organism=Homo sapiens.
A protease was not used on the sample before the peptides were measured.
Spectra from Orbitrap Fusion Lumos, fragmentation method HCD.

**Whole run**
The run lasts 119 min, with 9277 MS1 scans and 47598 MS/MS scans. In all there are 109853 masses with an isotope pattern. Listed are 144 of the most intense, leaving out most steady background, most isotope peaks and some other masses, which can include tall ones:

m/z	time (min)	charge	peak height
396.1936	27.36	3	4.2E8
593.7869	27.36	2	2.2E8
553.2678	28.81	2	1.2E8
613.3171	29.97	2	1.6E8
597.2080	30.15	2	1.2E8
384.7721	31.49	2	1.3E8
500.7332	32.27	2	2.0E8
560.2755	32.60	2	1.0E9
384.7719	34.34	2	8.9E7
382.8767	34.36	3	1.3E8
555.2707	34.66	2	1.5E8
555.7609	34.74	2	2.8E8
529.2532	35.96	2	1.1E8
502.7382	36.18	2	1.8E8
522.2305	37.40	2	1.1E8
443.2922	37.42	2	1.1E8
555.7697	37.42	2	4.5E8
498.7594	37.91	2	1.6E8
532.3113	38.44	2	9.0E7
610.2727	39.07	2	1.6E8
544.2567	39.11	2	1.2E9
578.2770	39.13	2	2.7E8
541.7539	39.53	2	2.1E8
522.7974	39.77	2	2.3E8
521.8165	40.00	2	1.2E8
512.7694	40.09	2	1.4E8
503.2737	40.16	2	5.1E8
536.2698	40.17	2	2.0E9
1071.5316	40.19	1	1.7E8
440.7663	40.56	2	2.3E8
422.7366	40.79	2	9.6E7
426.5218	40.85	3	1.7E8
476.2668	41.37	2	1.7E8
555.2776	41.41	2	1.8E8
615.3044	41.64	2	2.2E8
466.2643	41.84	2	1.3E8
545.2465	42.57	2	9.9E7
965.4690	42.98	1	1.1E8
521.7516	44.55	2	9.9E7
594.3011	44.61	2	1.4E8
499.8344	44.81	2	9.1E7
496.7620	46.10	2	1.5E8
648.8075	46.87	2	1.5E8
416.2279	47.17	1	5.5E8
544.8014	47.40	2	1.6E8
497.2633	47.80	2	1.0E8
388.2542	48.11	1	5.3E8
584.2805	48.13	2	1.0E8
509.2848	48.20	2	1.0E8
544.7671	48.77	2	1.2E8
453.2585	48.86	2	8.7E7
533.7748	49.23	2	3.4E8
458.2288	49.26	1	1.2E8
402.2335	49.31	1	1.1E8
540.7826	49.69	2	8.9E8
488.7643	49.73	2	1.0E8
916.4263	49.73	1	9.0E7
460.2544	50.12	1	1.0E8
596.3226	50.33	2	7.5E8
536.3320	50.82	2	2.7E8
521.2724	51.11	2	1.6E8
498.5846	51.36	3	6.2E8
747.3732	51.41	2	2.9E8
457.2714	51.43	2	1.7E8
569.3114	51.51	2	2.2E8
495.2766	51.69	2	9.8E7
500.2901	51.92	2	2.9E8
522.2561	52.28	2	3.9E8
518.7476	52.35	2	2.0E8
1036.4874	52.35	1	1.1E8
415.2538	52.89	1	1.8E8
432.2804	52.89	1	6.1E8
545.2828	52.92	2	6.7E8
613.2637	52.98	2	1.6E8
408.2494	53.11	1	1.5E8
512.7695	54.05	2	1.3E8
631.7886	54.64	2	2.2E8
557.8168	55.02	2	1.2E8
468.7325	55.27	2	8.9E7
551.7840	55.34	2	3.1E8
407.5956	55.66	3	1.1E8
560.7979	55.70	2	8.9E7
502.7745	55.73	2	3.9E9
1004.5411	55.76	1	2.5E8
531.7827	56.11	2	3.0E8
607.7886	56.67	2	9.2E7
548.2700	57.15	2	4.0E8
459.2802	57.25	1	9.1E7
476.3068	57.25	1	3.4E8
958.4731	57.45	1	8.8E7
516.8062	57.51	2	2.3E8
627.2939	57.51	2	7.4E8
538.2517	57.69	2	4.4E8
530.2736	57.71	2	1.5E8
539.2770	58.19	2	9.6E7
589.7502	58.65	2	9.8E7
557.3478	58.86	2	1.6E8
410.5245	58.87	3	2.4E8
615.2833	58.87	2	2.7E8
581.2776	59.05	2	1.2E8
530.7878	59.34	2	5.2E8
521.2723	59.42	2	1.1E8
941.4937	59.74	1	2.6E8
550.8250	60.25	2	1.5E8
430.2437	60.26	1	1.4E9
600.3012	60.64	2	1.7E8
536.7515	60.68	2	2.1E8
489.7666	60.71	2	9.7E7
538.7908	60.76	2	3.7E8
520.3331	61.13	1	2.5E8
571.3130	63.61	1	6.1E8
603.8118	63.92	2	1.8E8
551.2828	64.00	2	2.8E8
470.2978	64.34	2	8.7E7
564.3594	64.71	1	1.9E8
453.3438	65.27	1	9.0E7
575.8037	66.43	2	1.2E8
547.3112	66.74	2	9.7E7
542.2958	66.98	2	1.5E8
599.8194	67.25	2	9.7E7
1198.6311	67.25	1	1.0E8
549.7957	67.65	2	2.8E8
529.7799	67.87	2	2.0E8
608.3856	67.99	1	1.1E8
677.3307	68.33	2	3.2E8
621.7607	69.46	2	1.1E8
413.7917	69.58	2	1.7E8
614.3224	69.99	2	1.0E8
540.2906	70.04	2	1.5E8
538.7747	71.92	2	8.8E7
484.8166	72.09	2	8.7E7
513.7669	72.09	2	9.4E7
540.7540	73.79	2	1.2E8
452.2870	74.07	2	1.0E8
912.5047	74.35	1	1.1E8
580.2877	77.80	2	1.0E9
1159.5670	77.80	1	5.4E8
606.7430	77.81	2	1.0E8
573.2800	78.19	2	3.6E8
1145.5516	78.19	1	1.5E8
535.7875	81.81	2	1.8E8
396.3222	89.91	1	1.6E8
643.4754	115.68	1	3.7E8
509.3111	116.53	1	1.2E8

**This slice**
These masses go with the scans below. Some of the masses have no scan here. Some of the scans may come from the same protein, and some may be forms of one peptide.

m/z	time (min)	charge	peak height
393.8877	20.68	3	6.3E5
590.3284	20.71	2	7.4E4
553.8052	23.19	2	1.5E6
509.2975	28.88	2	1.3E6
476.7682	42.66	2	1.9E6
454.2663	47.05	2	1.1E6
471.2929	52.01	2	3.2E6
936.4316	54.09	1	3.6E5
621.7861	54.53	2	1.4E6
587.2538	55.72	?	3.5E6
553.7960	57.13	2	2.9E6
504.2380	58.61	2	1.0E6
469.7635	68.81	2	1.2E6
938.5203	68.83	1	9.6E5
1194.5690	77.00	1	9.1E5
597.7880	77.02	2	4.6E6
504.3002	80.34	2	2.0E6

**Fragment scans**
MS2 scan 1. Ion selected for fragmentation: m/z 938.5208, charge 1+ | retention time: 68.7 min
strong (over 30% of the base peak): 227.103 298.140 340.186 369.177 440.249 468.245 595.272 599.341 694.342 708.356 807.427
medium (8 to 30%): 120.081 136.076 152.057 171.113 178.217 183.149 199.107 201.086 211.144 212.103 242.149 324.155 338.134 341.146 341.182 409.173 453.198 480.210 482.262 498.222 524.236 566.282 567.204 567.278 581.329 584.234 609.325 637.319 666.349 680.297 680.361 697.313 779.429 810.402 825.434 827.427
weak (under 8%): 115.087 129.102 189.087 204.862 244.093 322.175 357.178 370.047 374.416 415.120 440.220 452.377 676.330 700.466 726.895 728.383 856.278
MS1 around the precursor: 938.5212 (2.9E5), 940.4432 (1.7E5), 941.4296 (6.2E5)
Fragment annotation: 599.341 y6, 728.383 y7, 825.434 y8, 211.144 b2, 340.186 b3, 566.282 b5, 637.319 b6, 708.356 b7, 807.427 b8, 581.329 y6-H2O, 183.149 a2, 609.325 a6, 680.361 a7, 779.429 a8, 242.149 AAV internal, 298.140 PEA internal, 324.155 PEP internal, 369.177 PEAA internal, 453.198 PEPE internal, 468.245 PEAAV internal, 524.236 PEPEA internal, 595.272 PEPEAA internal
Putative peptide: IPEPEAAVL
Confidence: 0.99
Protein: Tribbles homolog 3 (TRIB3, Q96RU7)

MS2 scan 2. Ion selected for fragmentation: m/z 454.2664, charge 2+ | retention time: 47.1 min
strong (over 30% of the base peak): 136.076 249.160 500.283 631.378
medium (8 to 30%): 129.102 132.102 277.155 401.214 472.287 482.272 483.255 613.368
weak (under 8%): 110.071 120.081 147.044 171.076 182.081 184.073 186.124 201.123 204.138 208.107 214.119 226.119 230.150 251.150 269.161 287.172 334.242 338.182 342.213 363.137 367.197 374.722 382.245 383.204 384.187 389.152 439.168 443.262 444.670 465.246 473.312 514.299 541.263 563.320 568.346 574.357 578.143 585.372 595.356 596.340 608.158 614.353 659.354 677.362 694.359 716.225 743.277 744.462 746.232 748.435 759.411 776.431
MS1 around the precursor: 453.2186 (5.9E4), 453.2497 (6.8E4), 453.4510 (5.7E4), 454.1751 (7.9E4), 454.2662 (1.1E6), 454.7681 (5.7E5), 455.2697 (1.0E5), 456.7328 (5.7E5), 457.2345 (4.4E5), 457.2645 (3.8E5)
Fragment annotation: 132.102 y1, 473.312 y4, 574.357 y5, 631.378 y6, 744.462 y7, 277.155 b2, 563.320 b5, 677.362 b6, 776.431 b7, 613.368 y6-H2O, 614.353 y6-NH3, 659.354 b6-H2O, 759.411 b7-NH3, 249.160 a2, 748.435 a7, 186.124 NV-CO internal, 214.119 NV internal, 230.150 TK internal, 269.161 GTK-H2O internal, 287.172 GTK internal, 342.213 KNV internal, 401.214 GTKN internal, 443.262 TKNV internal, 136.076 immonium Y
Putative peptide: YIGTKNVI
Confidence: 0.99
Protein: Sterol-4-alpha-carboxylate 3-dehydrogenase, decarboxylating (NSDHL, Q15738)

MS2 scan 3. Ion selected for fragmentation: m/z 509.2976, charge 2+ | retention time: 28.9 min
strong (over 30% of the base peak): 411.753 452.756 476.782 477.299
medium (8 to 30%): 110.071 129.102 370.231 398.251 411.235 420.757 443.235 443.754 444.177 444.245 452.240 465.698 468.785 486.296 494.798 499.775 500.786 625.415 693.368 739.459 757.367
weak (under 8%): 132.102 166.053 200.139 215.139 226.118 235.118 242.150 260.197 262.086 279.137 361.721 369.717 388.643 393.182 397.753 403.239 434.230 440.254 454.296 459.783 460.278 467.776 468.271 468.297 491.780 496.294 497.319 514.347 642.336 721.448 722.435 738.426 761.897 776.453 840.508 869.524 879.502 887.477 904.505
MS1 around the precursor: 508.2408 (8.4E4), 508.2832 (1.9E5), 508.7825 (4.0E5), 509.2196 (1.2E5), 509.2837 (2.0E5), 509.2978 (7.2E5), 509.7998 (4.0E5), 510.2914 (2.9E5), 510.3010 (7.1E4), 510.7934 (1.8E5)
Fragment annotation: 132.102 y1, 279.137 y2, 393.182 y3, 776.453 y6, 904.505 y7, 452.756 y7++, 242.150 b2, 398.251 b3, 497.319 b4, 625.415 b5, 739.459 b6, 370.231 b6++, 443.754 b7++, 215.139 y2-CH4SO, 840.508 y7-CH4SO, 887.477 y7-NH3, 420.757 y7-CH4SO++, 444.245 y7-NH3++, 721.448 b6-H2O, 722.435 b6-NH3, 361.721 b6-NH3++, 477.299 prec-CH4SO++, 500.786 prec-NH3++
Putative peptide: LQRVKNM(+15.99)L
Confidence: 0.99
Protein: UDP-glucuronosyltransferase 1A4 (UGT1A4, P22310) (or a close relative)

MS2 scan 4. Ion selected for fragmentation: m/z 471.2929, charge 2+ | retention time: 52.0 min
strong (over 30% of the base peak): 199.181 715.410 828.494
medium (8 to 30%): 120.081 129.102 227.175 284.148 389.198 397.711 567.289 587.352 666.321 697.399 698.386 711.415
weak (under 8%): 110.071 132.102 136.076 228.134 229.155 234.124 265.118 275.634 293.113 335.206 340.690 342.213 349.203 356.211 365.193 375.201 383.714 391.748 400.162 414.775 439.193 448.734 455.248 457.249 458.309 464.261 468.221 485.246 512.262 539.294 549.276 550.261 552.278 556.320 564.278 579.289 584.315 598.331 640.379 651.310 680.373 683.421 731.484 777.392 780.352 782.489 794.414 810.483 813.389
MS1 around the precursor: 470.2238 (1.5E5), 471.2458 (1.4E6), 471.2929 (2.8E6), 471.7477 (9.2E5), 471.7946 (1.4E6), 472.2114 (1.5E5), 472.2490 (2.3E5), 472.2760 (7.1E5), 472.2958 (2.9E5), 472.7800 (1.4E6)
Fragment annotation: 132.102 y1, 458.309 y4, 587.352 y5, 715.410 y6, 828.494 y7, 227.175 b2, 640.379 b5, 711.415 b6, 356.211 b6++, 810.483 b7, 697.399 y6-H2O, 698.386 y6-NH3, 349.203 y6-H2O++, 199.181 a2, 683.421 a6, 782.489 a7, 485.246 QERA internal
Putative peptide: ILQERAVL
Confidence: 0.98
Protein: Sterol-4-alpha-carboxylate 3-dehydrogenase, decarboxylating (NSDHL, Q15738)

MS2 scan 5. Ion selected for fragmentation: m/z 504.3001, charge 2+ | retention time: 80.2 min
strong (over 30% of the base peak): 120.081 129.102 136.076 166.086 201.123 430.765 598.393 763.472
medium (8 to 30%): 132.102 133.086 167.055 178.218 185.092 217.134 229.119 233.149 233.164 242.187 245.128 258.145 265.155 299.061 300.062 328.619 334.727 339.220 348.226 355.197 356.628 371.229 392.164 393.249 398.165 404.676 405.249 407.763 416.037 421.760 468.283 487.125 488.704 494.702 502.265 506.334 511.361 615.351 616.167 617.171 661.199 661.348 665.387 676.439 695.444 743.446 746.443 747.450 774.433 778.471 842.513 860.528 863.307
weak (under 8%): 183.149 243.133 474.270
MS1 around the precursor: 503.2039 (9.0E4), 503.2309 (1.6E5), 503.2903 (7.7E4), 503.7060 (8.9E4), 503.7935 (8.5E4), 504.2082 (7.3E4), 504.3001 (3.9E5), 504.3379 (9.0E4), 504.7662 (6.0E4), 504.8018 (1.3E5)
Fragment annotation: 166.086 y1, 265.155 y2, 393.249 y3, 506.334 y4, 676.439 y6, 763.472 y7, 860.528 y8, 430.765 y8++, 245.128 b2, 502.265 b5, 615.351 b6, 743.446 b7, 842.513 b8, 421.760 b8++, 746.443 y7-NH3, 217.134 a2, 474.270 a5, 258.145 SGI internal, 355.197 PSGI internal, 371.229 SGII internal, 468.283 PSGII internal, 120.081 immonium F
Putative peptide: FPSGIIKVF
Confidence: 0.99
Protein: F-BAR domain only protein 2 (FCHO2, Q0JRZ9)

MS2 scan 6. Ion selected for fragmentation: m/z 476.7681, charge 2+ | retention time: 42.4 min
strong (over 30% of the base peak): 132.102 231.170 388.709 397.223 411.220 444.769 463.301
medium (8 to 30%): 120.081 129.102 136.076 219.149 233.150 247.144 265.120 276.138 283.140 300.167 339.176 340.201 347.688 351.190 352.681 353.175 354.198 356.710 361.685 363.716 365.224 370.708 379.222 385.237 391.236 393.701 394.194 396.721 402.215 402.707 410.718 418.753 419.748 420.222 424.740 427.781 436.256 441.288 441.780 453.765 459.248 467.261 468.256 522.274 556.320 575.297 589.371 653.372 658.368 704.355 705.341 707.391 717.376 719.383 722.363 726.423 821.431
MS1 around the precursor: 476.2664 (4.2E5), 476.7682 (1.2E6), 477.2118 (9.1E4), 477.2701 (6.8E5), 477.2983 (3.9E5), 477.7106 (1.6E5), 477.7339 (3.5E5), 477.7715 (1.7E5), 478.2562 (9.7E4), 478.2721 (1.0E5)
Fragment annotation: 132.102 y1, 231.170 y2, 653.372 y5, 391.236 y6++, 419.748 y7++, 300.167 b3, 575.297 b5, 722.363 b6, 361.685 b6++, 821.431 b7, 411.220 b7++, 589.371 y5-CH4SO, 283.140 b3-NH3, 658.368 b6-CH4SO, 704.355 b6-H2O, 705.341 b6-NH3, 352.681 b6-H2O++, 353.175 b6-NH3++, 402.215 b7-H2O++, 402.707 b7-NH3++, 444.769 prec-CH4SO++, 468.256 prec-NH3++, 522.274 M(+15.99)KFV internal, 120.081 immonium F
Putative peptide: NGKM(+15.99)KFVI
Confidence: 0.99
Protein: Sterol-4-alpha-carboxylate 3-dehydrogenase, decarboxylating (NSDHL, Q15738)

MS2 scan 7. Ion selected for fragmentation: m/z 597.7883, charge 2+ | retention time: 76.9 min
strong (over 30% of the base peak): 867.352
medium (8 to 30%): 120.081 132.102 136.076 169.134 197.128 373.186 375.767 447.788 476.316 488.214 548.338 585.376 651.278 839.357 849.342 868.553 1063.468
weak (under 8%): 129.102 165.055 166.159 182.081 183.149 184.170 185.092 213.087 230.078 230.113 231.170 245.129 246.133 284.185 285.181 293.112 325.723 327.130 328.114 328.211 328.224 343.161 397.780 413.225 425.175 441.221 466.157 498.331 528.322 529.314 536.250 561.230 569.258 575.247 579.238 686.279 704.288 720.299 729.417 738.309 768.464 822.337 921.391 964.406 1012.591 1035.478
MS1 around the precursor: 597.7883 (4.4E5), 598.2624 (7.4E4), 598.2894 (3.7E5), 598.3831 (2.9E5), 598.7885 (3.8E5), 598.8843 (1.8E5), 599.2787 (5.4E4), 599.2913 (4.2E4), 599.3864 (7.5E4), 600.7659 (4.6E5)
Fragment annotation: 132.102 y1, 231.170 y2, 328.224 y3, 536.250 b4, 651.278 b5, 738.309 b6, 867.352 b7, 964.406 b8, 1063.468 b9, 720.299 b6-H2O, 849.342 b7-H2O, 839.357 a7, 1035.478 a9, 169.134 PV-CO internal, 197.128 PV internal, 245.129 PF internal, 373.186 PFQ internal, 488.214 PFQD internal, 575.247 PFQDS internal, 704.288 PFQDSE internal, 120.081 immonium F, 136.076 immonium Y
Putative peptide: YPFQDSEPVL
Confidence: 0.99
Protein: Tribbles homolog 3 (TRIB3, Q96RU7)

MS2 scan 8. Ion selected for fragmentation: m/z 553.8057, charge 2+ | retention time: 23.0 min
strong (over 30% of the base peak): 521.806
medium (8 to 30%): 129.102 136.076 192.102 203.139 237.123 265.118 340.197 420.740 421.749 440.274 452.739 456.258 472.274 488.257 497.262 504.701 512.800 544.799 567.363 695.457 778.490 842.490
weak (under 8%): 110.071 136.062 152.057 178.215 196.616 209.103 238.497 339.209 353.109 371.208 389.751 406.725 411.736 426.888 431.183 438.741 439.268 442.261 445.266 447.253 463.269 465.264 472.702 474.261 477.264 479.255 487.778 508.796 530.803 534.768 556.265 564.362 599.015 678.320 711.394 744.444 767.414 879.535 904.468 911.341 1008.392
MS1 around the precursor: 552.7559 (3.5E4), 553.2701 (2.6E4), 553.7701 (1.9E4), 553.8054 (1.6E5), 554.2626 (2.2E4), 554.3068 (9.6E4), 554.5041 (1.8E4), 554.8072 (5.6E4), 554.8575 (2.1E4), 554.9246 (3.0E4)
Fragment annotation: 203.139 y2, 340.197 y3, 439.268 y4, 567.363 y5, 695.457 y6, 842.490 y7, 421.749 y7++, 472.274 y8++, 265.118 b2, 767.414 b6, 904.468 b7, 452.739 b7++, 488.257 b8++, 778.490 y7-CH4SO, 389.751 y7-CH4SO++, 440.274 y8-CH4SO++, 463.269 y8-H2O++, 479.255 b8-H2O++, 237.123 a2, 521.806 prec-CH4SO++, 544.799 prec-H2O++, 110.071 immonium H, 136.076 immonium Y
Putative peptide: YTM(+15.99)KKVHAL
Confidence: 0.99
Protein: Tissue factor pathway inhibitor (TFPI, P10646)

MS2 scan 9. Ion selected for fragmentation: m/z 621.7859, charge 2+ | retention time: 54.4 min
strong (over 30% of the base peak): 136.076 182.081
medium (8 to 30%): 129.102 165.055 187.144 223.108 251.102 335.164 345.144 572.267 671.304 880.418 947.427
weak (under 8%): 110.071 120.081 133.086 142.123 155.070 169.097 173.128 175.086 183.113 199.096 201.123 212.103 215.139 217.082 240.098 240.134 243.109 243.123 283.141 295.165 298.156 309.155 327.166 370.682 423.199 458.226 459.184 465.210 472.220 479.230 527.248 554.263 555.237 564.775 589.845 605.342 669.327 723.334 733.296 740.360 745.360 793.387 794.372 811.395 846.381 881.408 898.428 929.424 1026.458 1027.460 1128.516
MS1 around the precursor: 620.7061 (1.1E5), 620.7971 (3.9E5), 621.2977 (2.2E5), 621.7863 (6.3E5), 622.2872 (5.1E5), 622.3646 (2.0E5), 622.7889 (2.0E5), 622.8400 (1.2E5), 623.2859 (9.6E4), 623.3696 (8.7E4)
Fragment annotation: 182.081 y1, 345.144 y2, 671.304 y6, 201.123 b2, 458.226 b4, 572.267 b5, 669.327 b6, 740.360 b7, 811.395 b8, 898.428 b9, 183.113 b2-H2O, 554.263 b5-H2O, 555.237 b5-NH3, 723.334 b7-NH3, 793.387 b8-H2O, 794.372 b8-NH3, 880.418 b9-H2O, 881.408 b9-NH3, 173.128 a2, 169.097 PA internal, 212.103 NP internal, 217.082 SE internal, 223.108 SY-CO internal, 240.134 PAA internal, 243.109 QN internal, 251.102 SY internal, 283.141 NPA internal, 327.166 PAAS internal, 459.184 SEQN internal, 136.076 immonium Y
Putative peptide: LSEQNPAASYY
Confidence: 0.99
Protein: F-BAR domain only protein 2 (FCHO2, Q0JRZ9)

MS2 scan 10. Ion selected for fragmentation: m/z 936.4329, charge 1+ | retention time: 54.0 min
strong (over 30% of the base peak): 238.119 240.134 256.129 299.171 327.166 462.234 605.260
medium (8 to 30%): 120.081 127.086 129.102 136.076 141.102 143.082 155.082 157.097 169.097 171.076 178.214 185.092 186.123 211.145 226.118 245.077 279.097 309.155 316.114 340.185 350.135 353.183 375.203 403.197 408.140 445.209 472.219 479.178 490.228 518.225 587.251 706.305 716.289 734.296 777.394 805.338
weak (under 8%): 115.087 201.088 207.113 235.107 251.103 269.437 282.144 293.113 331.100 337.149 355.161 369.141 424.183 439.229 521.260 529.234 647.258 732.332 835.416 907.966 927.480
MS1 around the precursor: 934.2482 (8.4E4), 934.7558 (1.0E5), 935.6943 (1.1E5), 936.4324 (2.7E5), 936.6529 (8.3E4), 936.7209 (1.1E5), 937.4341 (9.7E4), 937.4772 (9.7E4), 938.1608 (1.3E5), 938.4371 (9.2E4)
Fragment annotation: 185.092 b2, 256.129 b3, 327.166 b4, 490.228 b5, 605.260 b6, 734.296 b7, 805.338 b8, 309.155 b4-H2O, 472.219 b5-H2O, 587.251 b6-H2O, 716.289 b7-H2O, 157.097 a2, 299.171 a4, 462.234 a5, 706.305 a7, 240.134 PAA internal, 316.114 DEA internal, 350.135 AYD internal, 403.197 PAAY internal, 408.140 YDE internal, 479.178 AYDE internal, 518.225 PAAYD internal, 136.076 immonium Y
Putative peptide: SPAAYDEAL
Confidence: 0.99
Protein: Uncharacterized protein ZSWIM9 (ZSWIM9, Q86XI8)

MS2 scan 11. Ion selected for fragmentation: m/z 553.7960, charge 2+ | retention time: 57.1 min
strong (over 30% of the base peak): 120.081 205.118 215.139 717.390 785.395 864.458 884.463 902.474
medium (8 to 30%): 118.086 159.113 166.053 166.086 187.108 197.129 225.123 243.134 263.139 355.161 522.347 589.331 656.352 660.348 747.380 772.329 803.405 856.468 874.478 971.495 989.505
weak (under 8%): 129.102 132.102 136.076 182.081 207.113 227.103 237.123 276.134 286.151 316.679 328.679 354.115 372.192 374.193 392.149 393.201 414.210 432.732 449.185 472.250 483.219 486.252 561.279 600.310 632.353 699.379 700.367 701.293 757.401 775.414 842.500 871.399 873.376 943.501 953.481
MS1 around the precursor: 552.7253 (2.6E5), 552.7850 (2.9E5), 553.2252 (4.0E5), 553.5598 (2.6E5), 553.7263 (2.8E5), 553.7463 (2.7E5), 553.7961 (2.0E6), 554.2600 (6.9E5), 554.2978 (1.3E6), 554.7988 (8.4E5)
Fragment annotation: 118.086 y1, 205.118 y2, 589.331 y5, 717.390 y6, 864.458 y7, 432.732 y7++, 243.134 b2, 803.405 b6, 902.474 b7, 989.505 b8, 187.108 y2-H2O, 699.379 y6-H2O, 700.367 y6-NH3, 225.123 b2-H2O, 372.192 b3-H2O, 656.352 b5-H2O, 328.679 b5-H2O++, 785.395 b6-H2O, 393.201 b6-H2O++, 884.463 b7-H2O, 971.495 b8-H2O, 486.252 b8-H2O++, 215.139 a2, 775.414 a6, 874.478 a7, 276.134 FQ internal, 286.151 RE internal, 414.210 QRE internal, 472.250 REVS internal, 561.279 FQRE internal, 120.081 immonium F
Putative peptide: ELFQREVSV
Confidence: 0.99
Protein: UDP-glucuronosyltransferase 1A4 (UGT1A4, P22310) (or a close relative)

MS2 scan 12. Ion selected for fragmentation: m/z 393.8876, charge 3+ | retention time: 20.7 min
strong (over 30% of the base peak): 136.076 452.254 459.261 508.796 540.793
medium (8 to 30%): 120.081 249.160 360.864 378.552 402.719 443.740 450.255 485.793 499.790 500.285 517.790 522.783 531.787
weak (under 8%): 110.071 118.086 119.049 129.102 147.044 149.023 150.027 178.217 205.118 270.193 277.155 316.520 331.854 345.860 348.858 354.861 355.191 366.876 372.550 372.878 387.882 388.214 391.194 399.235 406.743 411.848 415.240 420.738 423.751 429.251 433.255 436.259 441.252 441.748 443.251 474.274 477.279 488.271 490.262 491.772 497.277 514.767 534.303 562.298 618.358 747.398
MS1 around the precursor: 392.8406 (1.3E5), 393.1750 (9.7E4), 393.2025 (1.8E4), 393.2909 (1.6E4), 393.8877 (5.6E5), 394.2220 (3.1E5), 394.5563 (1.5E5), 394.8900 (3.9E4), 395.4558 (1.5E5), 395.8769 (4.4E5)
Fragment annotation: 118.086 y1, 205.118 y2, 490.262 y4, 618.358 y5, 747.398 y6, 452.254 y7++, 508.796 y8++, 277.155 b2, 433.255 b3, 562.298 b4, 423.751 b6++, 488.271 b7++, 531.787 b8++, 443.251 y7-H2O++, 443.740 y7-NH3++, 499.790 y8-H2O++, 500.285 y8-NH3++, 522.783 b8-H2O++, 249.160 a2, 534.303 a4, 387.882 prec-H2O+++, 388.214 prec-NH3+++, 270.193 IR internal, 399.235 IRE internal, 136.076 immonium Y
Putative peptide: YIREKRESV
Confidence: 0.99
Protein: Microtubule-associated protein 1B (MAP1B, P46821)

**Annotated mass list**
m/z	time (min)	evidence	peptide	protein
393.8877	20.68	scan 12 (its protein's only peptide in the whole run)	YIREKRESV	MAP1B (rests on one peptide)
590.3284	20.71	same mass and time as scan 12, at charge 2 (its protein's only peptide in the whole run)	YIREKRESV	MAP1B (rests on one peptide)
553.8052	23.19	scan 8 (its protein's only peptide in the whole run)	YTM(+15.99)KKVHAL	TFPI (rests on one peptide)
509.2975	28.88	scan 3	LQRVKNM(+15.99)L	UGT1A4 (or a close relative)
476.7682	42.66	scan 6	NGKM(+15.99)KFVI	NSDHL
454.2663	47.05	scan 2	YIGTKNVI	NSDHL
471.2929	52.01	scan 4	ILQERAVL	NSDHL
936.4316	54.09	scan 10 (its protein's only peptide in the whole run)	SPAAYDEAL	ZSWIM9 (rests on one peptide)
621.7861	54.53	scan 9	LSEQNPAASYY	FCHO2
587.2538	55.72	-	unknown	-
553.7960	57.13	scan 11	ELFQREVSV	UGT1A4 (or a close relative)
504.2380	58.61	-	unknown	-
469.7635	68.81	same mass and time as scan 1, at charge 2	IPEPEAAVL	TRIB3
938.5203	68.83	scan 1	IPEPEAAVL	TRIB3
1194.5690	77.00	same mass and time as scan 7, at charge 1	YPFQDSEPVL	TRIB3
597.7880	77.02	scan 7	YPFQDSEPVL	TRIB3
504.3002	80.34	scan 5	FPSGIIKVF	FCHO2

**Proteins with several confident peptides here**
- Scans 1 and 7: 2 peptides of Tribbles homolog 3 (TRIB3, Q96RU7). These scans cover residues 154-162 and 259-268 of its 358 residues.
- Scans 2, 4 and 6: 3 peptides of Sterol-4-alpha-carboxylate 3-dehydrogenase, decarboxylating (NSDHL, Q15738). These scans cover residues 122-129, 177-184 and 221-228 of its 373 residues.
- Scans 3 and 11: 2 peptides of UDP-glucuronosyltransferase 1A4 (UGT1A4, P22310). These scans cover residues 208-215 and 237-245 of its 534 residues. Each could also come from a close relative.
- Scans 5 and 9: 2 peptides of F-BAR domain only protein 2 (FCHO2, Q0JRZ9). These scans cover residues 577-585 and 642-652 of its 810 residues.